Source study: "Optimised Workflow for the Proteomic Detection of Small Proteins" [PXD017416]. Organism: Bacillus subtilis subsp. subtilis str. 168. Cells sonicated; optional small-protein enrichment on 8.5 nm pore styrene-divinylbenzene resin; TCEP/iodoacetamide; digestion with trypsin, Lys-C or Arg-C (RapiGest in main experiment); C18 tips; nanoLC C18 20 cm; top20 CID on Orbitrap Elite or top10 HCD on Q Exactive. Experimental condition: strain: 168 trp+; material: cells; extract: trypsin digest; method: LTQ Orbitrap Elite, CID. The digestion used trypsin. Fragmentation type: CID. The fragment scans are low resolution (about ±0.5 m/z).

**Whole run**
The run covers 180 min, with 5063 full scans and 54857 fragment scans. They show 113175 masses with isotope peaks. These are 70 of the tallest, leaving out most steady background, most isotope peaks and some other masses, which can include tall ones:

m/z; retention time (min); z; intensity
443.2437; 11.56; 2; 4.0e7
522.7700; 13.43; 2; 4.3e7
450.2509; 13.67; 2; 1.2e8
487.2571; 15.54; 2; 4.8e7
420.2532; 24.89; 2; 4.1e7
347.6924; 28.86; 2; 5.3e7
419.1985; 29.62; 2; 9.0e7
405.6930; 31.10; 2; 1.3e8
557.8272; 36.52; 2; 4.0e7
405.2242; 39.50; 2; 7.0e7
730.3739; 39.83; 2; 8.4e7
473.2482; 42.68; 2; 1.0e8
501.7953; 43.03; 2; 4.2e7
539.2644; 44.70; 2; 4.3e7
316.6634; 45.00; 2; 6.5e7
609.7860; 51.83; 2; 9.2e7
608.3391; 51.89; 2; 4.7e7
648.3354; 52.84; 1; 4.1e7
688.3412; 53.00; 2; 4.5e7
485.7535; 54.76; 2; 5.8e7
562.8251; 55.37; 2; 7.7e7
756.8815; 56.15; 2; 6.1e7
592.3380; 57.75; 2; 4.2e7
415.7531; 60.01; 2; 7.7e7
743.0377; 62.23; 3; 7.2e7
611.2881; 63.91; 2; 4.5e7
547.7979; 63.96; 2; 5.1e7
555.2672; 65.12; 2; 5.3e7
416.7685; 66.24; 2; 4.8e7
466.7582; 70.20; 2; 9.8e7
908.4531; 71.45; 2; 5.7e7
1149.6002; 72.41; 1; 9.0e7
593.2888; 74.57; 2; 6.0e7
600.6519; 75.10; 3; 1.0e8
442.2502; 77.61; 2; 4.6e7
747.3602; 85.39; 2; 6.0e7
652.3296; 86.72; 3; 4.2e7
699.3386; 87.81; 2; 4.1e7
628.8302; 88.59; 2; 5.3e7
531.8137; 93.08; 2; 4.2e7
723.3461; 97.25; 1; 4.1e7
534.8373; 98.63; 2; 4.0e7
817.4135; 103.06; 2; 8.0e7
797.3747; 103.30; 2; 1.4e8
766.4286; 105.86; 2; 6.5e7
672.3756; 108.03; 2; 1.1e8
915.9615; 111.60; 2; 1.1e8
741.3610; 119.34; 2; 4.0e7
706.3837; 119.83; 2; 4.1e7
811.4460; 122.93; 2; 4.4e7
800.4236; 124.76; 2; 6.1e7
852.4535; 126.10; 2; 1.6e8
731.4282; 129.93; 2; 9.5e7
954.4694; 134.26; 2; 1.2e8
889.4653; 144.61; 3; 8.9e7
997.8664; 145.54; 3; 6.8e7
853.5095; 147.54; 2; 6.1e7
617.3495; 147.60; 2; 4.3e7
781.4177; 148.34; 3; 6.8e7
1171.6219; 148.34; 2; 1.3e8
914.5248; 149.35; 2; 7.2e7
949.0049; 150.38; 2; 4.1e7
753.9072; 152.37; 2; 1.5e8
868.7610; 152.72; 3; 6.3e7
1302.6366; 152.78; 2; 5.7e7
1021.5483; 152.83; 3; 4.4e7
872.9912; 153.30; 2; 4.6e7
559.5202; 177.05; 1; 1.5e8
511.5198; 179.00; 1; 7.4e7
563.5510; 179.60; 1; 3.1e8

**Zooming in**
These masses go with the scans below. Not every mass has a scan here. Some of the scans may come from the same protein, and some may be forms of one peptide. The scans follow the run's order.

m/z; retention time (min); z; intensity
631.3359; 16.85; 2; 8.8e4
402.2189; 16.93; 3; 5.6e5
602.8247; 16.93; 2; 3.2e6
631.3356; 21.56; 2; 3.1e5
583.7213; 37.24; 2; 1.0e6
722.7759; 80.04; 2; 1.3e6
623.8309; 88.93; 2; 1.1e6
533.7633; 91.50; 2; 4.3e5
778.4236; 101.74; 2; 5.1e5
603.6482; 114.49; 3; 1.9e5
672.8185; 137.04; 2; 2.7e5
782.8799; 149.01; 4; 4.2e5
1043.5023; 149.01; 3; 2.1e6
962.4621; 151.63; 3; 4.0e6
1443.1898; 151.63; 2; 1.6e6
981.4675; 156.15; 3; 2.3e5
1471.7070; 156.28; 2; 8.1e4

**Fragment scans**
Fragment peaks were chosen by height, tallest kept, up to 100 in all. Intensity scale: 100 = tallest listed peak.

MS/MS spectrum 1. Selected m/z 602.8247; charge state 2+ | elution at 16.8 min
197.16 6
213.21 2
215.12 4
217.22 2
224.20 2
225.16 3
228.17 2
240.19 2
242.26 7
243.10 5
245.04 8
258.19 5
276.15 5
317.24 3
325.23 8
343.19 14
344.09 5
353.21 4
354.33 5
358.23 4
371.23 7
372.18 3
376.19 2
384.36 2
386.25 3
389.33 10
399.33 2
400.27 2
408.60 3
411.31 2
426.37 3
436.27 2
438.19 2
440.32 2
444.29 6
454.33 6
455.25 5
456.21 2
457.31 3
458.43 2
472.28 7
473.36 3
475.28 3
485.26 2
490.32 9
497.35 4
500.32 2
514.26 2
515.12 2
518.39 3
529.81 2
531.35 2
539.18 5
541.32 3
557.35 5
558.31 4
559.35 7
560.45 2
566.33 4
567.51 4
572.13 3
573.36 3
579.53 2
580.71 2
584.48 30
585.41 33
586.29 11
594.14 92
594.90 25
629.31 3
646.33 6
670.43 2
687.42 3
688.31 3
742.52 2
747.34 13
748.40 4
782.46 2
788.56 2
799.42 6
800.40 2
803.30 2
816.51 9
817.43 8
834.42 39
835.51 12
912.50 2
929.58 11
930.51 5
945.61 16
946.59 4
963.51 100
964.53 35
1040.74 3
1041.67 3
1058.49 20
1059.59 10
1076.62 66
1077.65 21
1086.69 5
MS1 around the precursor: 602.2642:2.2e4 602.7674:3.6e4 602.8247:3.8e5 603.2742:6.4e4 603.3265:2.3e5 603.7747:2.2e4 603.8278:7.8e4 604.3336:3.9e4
Fragment annotation: y2 at 276.15, y3 at 389.33, y4 at 518.39, y5 at 646.33, y6 at 747.34, y7 at 834.42, y8 at 963.51, y9 at 1076.62, b2 at 242.26, b5 at 559.35, b6 at 687.42, b7 at 816.51, b8 at 929.58, b9 at 1058.49, y2-H2O at 258.19, y4-H2O at 500.32, b2-H2O at 224.20, b2-NH3 at 225.16, b3-H2O at 353.21, b3-NH3 at 354.33, b4-H2O at 440.32, b5-H2O at 541.32, b6-NH3 at 670.43, b7-NH3 at 799.42, b8-NH3 at 912.50, a3 at 343.19, precursor-H2O++ at 594.14, b5 isotope at 560.45, y6 isotope at 748.40, b7-NH3 isotope at 800.40, y7 isotope at 835.51, b8 isotope at 930.51, y8 isotope at 964.53, y9 isotope at 1077.65
Candidate sequences:
* KIESTQELEK | high

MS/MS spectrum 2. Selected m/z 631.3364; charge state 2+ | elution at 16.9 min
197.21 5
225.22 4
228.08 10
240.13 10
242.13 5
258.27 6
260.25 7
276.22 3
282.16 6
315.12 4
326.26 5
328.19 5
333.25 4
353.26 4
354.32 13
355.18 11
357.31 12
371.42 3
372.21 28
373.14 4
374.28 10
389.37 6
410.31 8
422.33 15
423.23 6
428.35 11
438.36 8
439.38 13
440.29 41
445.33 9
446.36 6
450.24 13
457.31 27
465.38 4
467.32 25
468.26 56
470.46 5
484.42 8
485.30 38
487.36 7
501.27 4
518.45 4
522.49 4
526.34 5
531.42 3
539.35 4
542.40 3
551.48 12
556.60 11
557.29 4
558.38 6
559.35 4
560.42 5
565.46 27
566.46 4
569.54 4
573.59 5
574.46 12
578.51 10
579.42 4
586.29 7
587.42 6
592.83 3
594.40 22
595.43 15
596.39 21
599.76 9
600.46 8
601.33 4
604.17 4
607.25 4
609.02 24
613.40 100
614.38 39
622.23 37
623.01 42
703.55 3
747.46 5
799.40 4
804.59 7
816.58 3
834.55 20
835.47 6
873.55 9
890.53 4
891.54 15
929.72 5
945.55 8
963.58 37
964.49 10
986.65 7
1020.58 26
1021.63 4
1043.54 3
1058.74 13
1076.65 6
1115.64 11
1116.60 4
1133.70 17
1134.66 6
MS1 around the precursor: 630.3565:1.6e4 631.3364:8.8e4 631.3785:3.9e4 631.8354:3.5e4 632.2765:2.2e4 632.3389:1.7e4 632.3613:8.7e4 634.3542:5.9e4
Fragment annotation: none
Candidate sequences: no confident match

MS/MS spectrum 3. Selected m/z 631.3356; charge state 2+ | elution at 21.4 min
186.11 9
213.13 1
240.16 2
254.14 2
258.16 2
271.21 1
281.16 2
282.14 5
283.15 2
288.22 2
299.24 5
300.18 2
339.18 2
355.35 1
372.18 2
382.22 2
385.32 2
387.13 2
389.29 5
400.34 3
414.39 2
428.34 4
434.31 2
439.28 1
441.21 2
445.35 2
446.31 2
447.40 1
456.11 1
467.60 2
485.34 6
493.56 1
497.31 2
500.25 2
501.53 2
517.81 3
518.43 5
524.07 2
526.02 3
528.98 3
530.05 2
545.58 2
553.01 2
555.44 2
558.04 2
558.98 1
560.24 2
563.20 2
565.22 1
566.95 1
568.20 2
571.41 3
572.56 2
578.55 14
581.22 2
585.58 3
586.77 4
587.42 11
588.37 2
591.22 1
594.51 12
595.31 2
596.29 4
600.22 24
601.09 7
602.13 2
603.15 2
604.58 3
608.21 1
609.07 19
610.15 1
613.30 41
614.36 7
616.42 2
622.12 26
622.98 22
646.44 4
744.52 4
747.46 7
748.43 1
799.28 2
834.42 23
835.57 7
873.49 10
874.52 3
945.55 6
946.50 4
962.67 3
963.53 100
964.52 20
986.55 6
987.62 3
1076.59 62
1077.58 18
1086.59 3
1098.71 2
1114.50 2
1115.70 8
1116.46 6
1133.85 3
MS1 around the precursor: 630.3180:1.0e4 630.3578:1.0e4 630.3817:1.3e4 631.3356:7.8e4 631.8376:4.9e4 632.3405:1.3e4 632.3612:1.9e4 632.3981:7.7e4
Relative to scan 1, this peptide measures about 57.02 Da heavier. The peaks in common include scan 1's y3, y4, y5, y6, y7, y8 and y9. Shifted by that mass: scan 1's b2 to 299.24, b6 to 744.52, b7 to 873.49, b8 to 986.55, b9 to 1115.70.
Fragment annotation: y3 at 389.29, y4 at 518.43, y5 at 646.44, y6 at 747.46, y7 at 834.42, y8 at 963.53, y9 at 1076.59, b1 at 186.11, b2 at 299.24, b3 at 428.34, b6 at 744.52, b7 at 873.49, b8 at 986.55, b9 at 1115.70, y2-H2O at 258.16, y4-H2O at 500.25, y8-H2O at 945.55, b2-H2O at 281.16, b2-NH3 at 282.14, a3 at 400.34, y6 isotope at 748.43, y7 isotope at 835.57, b7 isotope at 874.52, y8 isotope at 964.52, b8 isotope at 987.62, y9 isotope at 1077.58
Candidate sequences:
* (cam)-KIESTQELEK | medium
* K(cam)IESTQELEK | very low
The doubt is over which residue is modified.

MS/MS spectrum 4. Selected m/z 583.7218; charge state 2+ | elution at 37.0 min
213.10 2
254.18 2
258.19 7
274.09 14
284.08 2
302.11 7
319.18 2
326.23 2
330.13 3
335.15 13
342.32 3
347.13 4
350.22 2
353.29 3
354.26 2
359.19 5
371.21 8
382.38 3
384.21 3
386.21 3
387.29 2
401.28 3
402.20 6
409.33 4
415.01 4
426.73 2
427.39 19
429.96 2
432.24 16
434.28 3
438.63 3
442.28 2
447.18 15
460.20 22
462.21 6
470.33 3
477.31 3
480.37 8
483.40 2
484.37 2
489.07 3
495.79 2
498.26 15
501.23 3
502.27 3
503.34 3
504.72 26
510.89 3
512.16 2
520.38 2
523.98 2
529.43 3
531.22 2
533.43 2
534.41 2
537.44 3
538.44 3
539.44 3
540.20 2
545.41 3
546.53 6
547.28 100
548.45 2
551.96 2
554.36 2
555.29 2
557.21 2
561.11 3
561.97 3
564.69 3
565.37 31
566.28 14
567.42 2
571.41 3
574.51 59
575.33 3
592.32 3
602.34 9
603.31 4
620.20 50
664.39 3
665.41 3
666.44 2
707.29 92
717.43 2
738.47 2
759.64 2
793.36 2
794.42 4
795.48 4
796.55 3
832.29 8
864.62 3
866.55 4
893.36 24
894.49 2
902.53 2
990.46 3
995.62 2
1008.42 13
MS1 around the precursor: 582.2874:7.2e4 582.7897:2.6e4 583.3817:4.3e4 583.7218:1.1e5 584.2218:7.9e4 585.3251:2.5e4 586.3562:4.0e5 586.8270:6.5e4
Fragment annotation: y2 at 335.15, y4 at 547.28, y5 at 707.29, y6 at 893.36, y6++ at 447.18, y7 at 1008.42, y7++ at 504.72, b3 at 274.09, b4 at 460.20, b5 at 620.20, b6 at 717.43, b7 at 832.29, y7-H2O at 990.46, b4-H2O at 442.28, b5-H2O at 602.34, a4 or y3-H2O at 432.24, precursor-H2O++ at 574.51, y4 isotope at 548.45, b5-H2O isotope at 603.31, y6 isotope at 894.49
Candidate sequences:
* SADWC(cam)PDC(cam)R | high

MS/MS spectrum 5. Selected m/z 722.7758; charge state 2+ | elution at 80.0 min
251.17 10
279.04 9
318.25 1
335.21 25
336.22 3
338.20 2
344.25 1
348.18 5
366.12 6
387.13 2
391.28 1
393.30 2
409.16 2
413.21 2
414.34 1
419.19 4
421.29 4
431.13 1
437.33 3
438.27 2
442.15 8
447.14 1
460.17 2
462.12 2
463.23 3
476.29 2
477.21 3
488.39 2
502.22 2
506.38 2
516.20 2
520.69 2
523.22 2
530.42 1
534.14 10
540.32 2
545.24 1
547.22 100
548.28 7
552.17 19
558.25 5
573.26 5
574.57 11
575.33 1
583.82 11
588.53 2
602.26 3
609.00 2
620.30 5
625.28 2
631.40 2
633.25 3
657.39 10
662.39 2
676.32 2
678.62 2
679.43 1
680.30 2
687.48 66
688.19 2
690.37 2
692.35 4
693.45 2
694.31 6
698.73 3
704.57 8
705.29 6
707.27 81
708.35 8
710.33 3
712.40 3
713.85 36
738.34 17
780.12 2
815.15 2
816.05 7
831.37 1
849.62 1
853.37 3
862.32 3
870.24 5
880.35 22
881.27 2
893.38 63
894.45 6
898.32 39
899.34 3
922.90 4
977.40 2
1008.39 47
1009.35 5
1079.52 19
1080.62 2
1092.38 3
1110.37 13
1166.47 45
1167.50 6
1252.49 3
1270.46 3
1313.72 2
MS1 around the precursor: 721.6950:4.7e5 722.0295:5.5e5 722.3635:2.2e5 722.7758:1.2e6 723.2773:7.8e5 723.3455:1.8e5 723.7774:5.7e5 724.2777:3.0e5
Against scan 4, the neutral mass is about 278.11 Da heavier. Shared peaks include scan 4's y2, y4, y5, y6 and y7. Shifted by that mass: scan 4's b3 to 552.17 (b5 here), b4 to 738.34 (b6 here), b5 to 898.32 (b7 here), b7 to 1110.37 (b9 here).
Fragment annotation: y2 at 335.21, y4 at 547.22, y5 at 707.27, y6 at 893.38, y7 at 1008.39, y8 at 1079.52, y9 at 1166.47, y9++ at 583.82, y10++ at 657.39, b2 at 279.04, b3 at 366.12, b4 at 437.33, b5 at 552.17, b6 at 738.34, b7 at 898.32, b9 at 1110.37, b10 at 1270.46, b3-H2O at 348.18, b4-H2O at 419.19, b5-H2O at 534.14, b7-H2O at 880.35, b9-H2O at 1092.38, b10-H2O at 1252.49, a2 at 251.17, a6 at 710.33, precursor-H2O++ at 713.85, y4 isotope at 548.28, y5 isotope at 708.35, b7-H2O isotope at 881.27, y6 isotope at 894.45, b7 isotope at 899.34, y7 isotope at 1009.35, y8 isotope at 1080.62, y9 isotope at 1167.50
Candidate sequences:
* MFSADWC(cam)PDC(cam)R | high

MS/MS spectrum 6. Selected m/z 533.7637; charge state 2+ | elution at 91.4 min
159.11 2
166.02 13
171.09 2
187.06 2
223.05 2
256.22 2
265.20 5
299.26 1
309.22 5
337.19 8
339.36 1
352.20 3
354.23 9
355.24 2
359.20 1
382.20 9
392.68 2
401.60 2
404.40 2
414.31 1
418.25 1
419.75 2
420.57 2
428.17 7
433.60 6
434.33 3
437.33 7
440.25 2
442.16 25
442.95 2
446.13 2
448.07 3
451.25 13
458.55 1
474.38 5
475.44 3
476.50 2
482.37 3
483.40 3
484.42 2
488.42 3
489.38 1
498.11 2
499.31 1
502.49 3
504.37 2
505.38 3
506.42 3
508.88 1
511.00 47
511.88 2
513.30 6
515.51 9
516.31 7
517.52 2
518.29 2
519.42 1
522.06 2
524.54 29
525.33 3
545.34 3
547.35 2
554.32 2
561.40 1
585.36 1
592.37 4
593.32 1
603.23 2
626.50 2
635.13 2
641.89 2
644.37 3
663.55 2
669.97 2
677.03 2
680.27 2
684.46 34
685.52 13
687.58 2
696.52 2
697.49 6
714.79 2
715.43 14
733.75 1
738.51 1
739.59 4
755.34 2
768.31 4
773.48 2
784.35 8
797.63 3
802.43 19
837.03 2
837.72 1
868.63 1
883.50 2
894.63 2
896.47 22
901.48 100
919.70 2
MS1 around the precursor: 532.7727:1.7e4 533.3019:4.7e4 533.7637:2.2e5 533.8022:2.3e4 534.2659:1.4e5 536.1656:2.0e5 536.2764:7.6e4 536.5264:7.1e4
Fragment annotation: y1 at 166.02, y2 at 265.20, y3 at 352.20, y6 at 768.31, y7 at 896.47, b2 at 171.09, b6 at 715.43, b7 at 802.43, b8 at 901.48, b8++ at 451.25, b7-H2O at 784.35, b8-H2O at 883.50
Candidate sequences:
* AVKDDWSVF | high

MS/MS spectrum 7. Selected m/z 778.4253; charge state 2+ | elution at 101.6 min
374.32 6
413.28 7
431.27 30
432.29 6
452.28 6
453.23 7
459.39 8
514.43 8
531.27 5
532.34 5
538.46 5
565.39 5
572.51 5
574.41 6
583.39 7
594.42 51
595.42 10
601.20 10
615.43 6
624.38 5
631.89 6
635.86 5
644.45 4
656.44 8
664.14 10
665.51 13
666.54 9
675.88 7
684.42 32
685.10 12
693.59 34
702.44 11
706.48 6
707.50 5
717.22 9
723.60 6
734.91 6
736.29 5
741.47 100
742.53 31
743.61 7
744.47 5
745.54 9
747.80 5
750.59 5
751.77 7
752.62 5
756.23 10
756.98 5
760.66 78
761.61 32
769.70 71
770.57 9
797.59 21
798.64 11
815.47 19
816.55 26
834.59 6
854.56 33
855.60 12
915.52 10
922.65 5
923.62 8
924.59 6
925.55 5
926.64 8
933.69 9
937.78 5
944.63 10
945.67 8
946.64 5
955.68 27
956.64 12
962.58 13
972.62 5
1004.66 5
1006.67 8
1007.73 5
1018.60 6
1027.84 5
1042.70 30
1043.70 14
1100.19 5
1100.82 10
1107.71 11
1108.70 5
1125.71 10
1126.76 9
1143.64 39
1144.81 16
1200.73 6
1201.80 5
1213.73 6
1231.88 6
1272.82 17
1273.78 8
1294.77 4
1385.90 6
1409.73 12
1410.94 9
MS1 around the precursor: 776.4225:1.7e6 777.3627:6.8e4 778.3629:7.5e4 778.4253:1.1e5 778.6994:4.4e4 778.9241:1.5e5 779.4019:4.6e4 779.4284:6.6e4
Fragment annotation: y4 at 374.32, y5 at 431.27, y6 at 594.42, y7 at 741.47, y8 at 854.56, y9 at 955.68, y10 at 1042.70, y11 at 1143.64, y11++ at 572.51, y12 at 1272.82, y13 at 1385.90, y13++ at 693.59, b5 at 514.43, b7 at 702.44, b8 at 815.47, b9 at 962.58, b14 at 1409.73, b6-H2O at 583.39, b8-H2O at 797.59, b9-H2O at 944.63, b10-H2O at 1107.71, b7-H2O or y13-H2O++ at 684.42, b10 or y11-H2O at 1125.71, precursor-H2O++ at 769.70, y5 isotope at 432.29, y6 isotope at 595.42, y7 isotope at 742.53, b8-H2O isotope at 798.64, y8 isotope at 855.60, y9 isotope at 956.64, y10 isotope at 1043.70, b10-H2O isotope at 1108.70, y11 isotope at 1144.81, y12 isotope at 1273.78
Candidate sequences:
* AVLETSTLFYGGGIK | high

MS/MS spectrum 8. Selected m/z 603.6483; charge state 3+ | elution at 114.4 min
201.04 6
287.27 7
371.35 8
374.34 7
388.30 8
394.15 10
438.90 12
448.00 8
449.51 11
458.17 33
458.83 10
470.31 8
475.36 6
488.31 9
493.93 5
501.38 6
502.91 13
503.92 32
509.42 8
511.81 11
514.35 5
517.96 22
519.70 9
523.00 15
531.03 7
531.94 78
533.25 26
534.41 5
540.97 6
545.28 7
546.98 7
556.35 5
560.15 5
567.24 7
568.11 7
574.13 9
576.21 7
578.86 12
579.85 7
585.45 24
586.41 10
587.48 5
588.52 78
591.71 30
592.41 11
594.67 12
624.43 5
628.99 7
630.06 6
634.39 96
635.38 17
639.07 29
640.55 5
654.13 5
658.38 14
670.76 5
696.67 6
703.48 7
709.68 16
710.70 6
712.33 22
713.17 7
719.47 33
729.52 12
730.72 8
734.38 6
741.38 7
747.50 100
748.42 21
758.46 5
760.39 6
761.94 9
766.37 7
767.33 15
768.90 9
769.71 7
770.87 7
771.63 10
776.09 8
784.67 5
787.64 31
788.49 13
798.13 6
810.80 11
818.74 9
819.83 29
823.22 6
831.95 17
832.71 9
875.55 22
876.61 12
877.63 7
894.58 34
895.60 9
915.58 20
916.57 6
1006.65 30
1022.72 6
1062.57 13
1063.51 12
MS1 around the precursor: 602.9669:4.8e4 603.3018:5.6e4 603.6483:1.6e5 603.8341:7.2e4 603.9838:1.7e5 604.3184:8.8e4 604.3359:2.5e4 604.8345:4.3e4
Fragment annotation: y5 at 533.25, y6 at 634.39, y7 at 747.50, y7++ at 374.34, y8 at 894.58, y8++ at 448.00, y9 at 1022.72, y9++ at 511.81, y13++ at 761.94, b2 at 287.27, b4 at 545.28, b5 at 658.38, b7 at 915.58, b7++ at 458.17, b8 at 1062.57, b8++ at 531.94, b9++ at 588.52, b10++ at 639.07, b14++ at 831.95, y7-H2O at 729.52, b8-H2O++ at 523.00, a3 at 388.30, b13-H2O++ or b6 at 787.64, y5 isotope at 534.41, y6 isotope at 635.38, y7 isotope at 748.42, y8 isotope at 895.60, b7 isotope at 916.57
Candidate sequences:
* (cam)-TKEEIEQFLTDSLAK | very low
* TK(cam)EEIEQFLTDSLAK | very low
The doubt is over which residue is modified.

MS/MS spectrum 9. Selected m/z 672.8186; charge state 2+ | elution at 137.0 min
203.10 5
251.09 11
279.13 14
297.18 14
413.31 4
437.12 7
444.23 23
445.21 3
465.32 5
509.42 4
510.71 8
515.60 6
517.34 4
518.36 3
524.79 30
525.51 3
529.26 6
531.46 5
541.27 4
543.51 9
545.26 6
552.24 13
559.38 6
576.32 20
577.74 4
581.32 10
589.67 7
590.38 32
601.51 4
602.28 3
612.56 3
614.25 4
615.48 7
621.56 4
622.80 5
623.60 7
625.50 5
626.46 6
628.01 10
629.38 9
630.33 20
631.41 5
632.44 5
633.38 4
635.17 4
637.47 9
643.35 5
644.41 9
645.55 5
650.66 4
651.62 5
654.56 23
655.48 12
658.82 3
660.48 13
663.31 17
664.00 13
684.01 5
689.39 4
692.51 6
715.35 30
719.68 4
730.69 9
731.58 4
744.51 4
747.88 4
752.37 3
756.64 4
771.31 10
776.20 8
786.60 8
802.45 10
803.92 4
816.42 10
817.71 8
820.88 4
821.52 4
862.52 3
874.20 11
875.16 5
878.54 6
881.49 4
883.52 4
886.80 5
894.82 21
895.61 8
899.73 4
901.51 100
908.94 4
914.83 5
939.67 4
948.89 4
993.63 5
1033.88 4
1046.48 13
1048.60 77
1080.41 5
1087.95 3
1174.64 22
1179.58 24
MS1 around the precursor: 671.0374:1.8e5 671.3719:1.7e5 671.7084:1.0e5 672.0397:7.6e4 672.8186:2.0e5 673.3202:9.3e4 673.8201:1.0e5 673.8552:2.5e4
Against scan 6, this peptide measures about 278.11 Da heavier. Shared peaks include that scan's b6, b7 and b8. Moved by the same mass, divided by the ion's charge: that scan's b8++ to 590.38 (b10++ here), y1 to 444.23 (y3 here), y3 to 630.33 (y5 here), y6 to 1046.48 (y8 here), y7 to 1174.64 (y9 here).
Fragment annotation: y2 at 297.18, y3 at 444.23, y5 at 630.33, y6 at 816.42, y8 at 1046.48, y9 at 1174.64, y10++ at 637.47, b5 at 529.26, b6 at 715.35, b7 at 802.45, b8 at 901.51, b9 at 1048.60, b9++ at 524.79, b10 at 1179.58, b10++ at 590.38, y2-H2O at 279.13, b8-H2O at 883.52, precursor-H2O++ at 664.00, y3 isotope at 445.21, y5 isotope at 631.41
Candidate sequences:
* AVKDDWSVFMF | high

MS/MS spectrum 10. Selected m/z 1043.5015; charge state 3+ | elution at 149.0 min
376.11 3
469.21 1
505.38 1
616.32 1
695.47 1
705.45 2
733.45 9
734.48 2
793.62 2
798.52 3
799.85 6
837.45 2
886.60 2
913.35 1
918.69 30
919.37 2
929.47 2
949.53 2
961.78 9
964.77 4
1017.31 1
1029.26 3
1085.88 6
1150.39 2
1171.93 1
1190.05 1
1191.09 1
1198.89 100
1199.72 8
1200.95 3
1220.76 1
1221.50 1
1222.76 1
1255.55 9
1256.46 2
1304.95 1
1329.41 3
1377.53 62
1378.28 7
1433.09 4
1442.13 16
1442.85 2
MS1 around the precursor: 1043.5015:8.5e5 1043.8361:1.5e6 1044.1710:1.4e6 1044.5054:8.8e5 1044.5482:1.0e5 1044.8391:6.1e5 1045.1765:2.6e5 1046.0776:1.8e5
Fragment annotation: y12++ at 798.52, y15++ at 964.77, y16++ at 1029.26, y19++ at 1198.89, y20++ at 1255.55, y20+++ at 837.45, y22++ at 1377.53, y22+++ at 918.69, y23++ at 1442.13, y23+++ at 961.78, b3 at 376.11, b6 at 733.45, b6 isotope at 734.48
Candidate sequences:
* FVEPFLPELEANFPEFTYYYVDRDK | fairly high

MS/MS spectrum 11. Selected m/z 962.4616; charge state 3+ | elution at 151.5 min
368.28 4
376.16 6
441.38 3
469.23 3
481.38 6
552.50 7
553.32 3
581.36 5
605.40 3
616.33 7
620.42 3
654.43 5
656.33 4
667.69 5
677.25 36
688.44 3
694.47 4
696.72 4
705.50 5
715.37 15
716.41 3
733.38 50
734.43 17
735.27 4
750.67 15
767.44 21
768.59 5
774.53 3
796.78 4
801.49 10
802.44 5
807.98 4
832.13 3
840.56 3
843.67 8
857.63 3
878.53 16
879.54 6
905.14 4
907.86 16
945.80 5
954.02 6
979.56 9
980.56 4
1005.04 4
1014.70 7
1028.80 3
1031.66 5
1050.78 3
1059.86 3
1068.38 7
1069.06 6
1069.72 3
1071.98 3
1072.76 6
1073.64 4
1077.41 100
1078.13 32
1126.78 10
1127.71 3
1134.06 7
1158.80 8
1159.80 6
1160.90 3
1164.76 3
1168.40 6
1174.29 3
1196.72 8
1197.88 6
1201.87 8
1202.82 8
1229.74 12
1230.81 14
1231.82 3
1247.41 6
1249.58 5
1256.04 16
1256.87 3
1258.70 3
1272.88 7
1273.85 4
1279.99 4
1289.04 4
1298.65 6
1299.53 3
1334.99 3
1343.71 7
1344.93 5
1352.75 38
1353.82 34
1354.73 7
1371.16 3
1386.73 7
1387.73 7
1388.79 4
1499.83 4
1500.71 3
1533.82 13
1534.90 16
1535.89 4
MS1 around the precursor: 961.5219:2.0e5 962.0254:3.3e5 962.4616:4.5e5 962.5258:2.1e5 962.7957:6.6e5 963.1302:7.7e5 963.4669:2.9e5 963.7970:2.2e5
Against scan 10, this peptide measures about 243.12 Da lighter. Recurring here: that scan's b3 and b6. Moved by the same mass, divided by the ion's charge: that scan's y12++ to 677.25 (y10++ here), y16++ to 907.86 (y14++ here), y22++ to 1256.04 (y20++ here).
Fragment annotation: y4 at 552.50, y5 at 715.37, y6 at 878.53, y7 at 979.56, y8 at 1126.78, y10 at 1352.75, y10++ at 677.25, y11 at 1499.83, y11++ at 750.67, y14++ at 907.86, y20++ at 1256.04, b3 at 376.16, b5 at 620.42, b6 at 733.38, b9 at 1072.76, b10 at 1201.87, b11 at 1272.88, b12 at 1386.73, b13 at 1533.82, b13++ at 767.44, y17++ or b18-H2O++ at 1077.41, y4 isotope at 553.32, y5 isotope at 716.41, b6 isotope at 734.43, y6 isotope at 879.54, y7 isotope at 980.56, b9 isotope at 1073.64, y8 isotope at 1127.71, b10 isotope at 1202.82, b11 isotope at 1273.85, y10 isotope at 1353.82, b12 isotope at 1387.73, y11 isotope at 1500.71, b13 isotope at 1534.90
Candidate sequences:
* FVEPFLPELEANFPEFTYYYVDR | high

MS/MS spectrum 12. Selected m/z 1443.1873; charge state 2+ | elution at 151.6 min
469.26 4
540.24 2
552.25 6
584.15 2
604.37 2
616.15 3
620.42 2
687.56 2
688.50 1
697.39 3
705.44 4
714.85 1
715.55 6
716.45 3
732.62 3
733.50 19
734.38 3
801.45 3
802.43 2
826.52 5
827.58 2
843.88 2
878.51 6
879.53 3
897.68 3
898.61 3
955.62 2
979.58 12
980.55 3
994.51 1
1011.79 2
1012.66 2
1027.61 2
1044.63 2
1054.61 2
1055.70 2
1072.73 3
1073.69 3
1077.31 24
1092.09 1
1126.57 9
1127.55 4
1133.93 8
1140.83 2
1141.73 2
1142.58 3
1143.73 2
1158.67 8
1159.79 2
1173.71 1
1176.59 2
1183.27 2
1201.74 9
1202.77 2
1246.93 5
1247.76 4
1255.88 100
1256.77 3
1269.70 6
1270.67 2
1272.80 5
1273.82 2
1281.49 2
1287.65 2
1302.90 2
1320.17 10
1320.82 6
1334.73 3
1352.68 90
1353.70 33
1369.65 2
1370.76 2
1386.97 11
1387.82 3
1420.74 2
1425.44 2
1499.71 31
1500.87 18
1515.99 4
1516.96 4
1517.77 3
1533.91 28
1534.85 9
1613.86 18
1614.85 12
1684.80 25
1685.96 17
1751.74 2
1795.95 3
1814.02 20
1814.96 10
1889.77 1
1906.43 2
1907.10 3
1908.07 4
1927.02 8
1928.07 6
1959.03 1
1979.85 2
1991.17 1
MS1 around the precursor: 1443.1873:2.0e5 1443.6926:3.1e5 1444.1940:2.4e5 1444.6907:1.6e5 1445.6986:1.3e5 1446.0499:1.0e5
Same neutral mass as scan 11, at another charge and at about the same time. Shared peaks include scan 11's b13, y4, y6, y7, y8, y10, y11 and y20++.
Fragment annotation: y4 at 552.25, y6 at 878.51, y7 at 979.58, y8 at 1126.57, y10 at 1352.68, y11 at 1499.71, y12 at 1613.86, y13 at 1684.80, y14 at 1814.02, y15 at 1927.02, y17++ at 1077.31, y18++ at 1133.93, y20++ at 1255.88, y21++ at 1320.17, b5 at 620.42, b6 at 733.50, b9 at 1072.73, b10 at 1201.74, b11 at 1272.80, b12 at 1386.97, b13 at 1533.91, b16 at 1907.10, y5-H2O at 697.39, y10-H2O at 1334.73, y14-H2O at 1795.95, b13-H2O at 1515.99, b13-NH3 at 1516.96, a6 at 705.44, b6 isotope at 734.38, y6 isotope at 879.53, y7 isotope at 980.55, y8 isotope at 1127.55, b10 isotope at 1202.77, b11 isotope at 1273.82, y10 isotope at 1353.70, b12 isotope at 1387.82, y11 isotope at 1500.87, b13-NH3 isotope at 1517.77, b13 isotope at 1534.85, y12 isotope at 1614.85, y13 isotope at 1685.96, y14 isotope at 1814.96, b16 isotope at 1908.07, y15 isotope at 1928.07
Candidate sequences:
* FVEPFLPELEANFPEFTYYYVDR | high

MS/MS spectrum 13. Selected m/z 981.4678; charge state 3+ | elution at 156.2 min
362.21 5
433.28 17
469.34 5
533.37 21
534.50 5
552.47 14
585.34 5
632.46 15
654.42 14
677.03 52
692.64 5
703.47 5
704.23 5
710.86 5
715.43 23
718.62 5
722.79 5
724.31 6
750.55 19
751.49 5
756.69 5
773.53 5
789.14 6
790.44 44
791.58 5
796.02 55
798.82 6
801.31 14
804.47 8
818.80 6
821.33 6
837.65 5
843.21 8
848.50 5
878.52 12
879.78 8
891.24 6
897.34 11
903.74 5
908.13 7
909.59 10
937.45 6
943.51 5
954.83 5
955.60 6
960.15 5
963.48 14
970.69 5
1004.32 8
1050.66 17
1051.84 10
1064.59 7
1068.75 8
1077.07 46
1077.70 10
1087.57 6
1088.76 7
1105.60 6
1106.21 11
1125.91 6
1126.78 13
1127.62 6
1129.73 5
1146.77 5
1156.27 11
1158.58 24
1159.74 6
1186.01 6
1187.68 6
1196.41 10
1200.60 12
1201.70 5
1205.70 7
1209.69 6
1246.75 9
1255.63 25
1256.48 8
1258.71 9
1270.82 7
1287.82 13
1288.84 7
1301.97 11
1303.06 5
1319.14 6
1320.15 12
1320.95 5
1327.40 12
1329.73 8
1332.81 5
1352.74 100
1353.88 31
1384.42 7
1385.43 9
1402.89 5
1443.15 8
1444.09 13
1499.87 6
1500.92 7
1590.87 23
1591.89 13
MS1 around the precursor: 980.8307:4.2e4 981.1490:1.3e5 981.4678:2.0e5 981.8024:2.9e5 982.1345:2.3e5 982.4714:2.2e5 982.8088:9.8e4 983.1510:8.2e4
Against scan 11, this peptide measures about 57.02 Da heavier. Shared peaks include that scan's y4, y5, y6, y10, y10++, y11 and y11++. Moved by the same mass: scan 11's b3 to 433.28, b6 to 790.44, b9 to 1129.73, b10 to 1258.71, b11 to 1329.73.
Fragment annotation: y4 at 552.47, y5 at 715.43, y6 at 878.52, y9 at 1255.63, y10 at 1352.74, y10++ at 677.03, y11 at 1499.87, y11++ at 750.55, y13++ at 843.21, y17++ at 1077.07, y21++ at 1320.15, b3 at 433.28, b6 at 790.44, b9 at 1129.73, b10 at 1258.71, b11 at 1329.73, b13 at 1590.87, b13++ at 796.02, b19++ at 1196.41, b21++ at 1327.40, y20-H2O++ at 1246.75, b6 isotope at 791.58, y9 isotope at 1256.48, y10 isotope at 1353.88, y11 isotope at 1500.92, b13 isotope at 1591.89
Candidate sequences:
* (cam)-FVEPFLPELEANFPEFTYYYVDR | medium

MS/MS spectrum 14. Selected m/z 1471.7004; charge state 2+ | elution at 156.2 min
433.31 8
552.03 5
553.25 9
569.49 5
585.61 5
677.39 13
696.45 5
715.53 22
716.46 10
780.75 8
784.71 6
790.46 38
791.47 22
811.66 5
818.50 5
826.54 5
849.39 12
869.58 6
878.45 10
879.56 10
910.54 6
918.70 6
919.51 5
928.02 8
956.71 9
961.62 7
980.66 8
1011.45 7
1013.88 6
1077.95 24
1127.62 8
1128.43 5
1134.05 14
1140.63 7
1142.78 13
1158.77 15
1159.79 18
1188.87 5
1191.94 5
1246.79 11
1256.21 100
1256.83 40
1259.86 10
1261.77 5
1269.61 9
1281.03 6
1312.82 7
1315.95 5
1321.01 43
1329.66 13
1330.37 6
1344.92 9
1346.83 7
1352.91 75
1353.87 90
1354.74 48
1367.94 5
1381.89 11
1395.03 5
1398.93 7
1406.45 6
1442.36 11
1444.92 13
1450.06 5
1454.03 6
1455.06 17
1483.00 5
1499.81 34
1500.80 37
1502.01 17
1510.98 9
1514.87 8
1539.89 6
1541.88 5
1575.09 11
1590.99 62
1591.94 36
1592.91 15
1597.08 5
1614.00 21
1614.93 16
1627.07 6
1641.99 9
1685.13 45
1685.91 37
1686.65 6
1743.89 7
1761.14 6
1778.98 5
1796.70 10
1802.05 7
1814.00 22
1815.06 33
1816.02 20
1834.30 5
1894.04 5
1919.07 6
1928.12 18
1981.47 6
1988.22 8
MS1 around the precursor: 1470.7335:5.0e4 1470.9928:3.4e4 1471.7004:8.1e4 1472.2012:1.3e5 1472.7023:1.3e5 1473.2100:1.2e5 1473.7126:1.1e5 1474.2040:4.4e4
Relative to scan 11, this peptide measures about 57.02 Da heavier. Recurring here: that scan's y5, y6, y10 and y11. Moved by the same mass: scan 11's b3 to 433.31, b5 to 677.39, b6 to 790.46, b11 to 1329.66, b13 to 1590.99.
Fragment annotation: y5 at 715.53, y6 at 878.45, y10 at 1352.91, y11 at 1499.81, y12 at 1614.00, y13 at 1685.13, y14 at 1814.00, b3 at 433.31, b5 at 677.39, b6 at 790.46, b11 at 1329.66, b13 at 1590.99, y7-H2O at 961.62, y20-H2O++ at 1246.79, b7-H2O at 869.58, y5 isotope at 716.46, b6 isotope at 791.47, y11 isotope at 1500.80, b13 isotope at 1591.94, y12 isotope at 1614.93
Candidate sequences:
* (cam)-FVEPFLPELEANFPEFTYYYVDR | medium

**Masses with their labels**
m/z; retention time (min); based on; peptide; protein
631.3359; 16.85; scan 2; not assigned; -
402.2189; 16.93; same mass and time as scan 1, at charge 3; KIESTQELEK; ytpP
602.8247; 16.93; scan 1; KIESTQELEK; ytpP
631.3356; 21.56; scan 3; (cam)-KIESTQELEK (uncertain); ytpP, if the peptide is right
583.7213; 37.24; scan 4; SADWC(cam)PDC(cam)R; ytpP
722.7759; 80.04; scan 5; MFSADWC(cam)PDC(cam)R; ytpP
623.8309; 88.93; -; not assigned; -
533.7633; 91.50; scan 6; AVKDDWSVF; ytpP
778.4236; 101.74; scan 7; AVLETSTLFYGGGIK; pcrB
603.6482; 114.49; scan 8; (cam)-TKEEIEQFLTDSLAK (only a guess); ytpP, if the peptide is right
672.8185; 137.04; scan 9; AVKDDWSVFMF; ytpP
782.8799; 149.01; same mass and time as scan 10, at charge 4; FVEPFLPELEANFPEFTYYYVDRDK; ytpP
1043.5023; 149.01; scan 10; FVEPFLPELEANFPEFTYYYVDRDK; ytpP
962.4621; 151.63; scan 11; FVEPFLPELEANFPEFTYYYVDR; ytpP
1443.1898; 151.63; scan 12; FVEPFLPELEANFPEFTYYYVDR; ytpP
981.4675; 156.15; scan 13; (cam)-FVEPFLPELEANFPEFTYYYVDR (uncertain); ytpP, if the peptide is right
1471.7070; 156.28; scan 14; (cam)-FVEPFLPELEANFPEFTYYYVDR (uncertain); ytpP, if the peptide is right

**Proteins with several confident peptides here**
- Scans 1, 4, 5, 6, 9, 10, 11 and 12: 7 peptides of Thioredoxin-like protein YtpP (ytpP, O34357). These scans cover residues 3-57 of its 107 residues. Scans 3, 8, 13 and 14 may belong here too.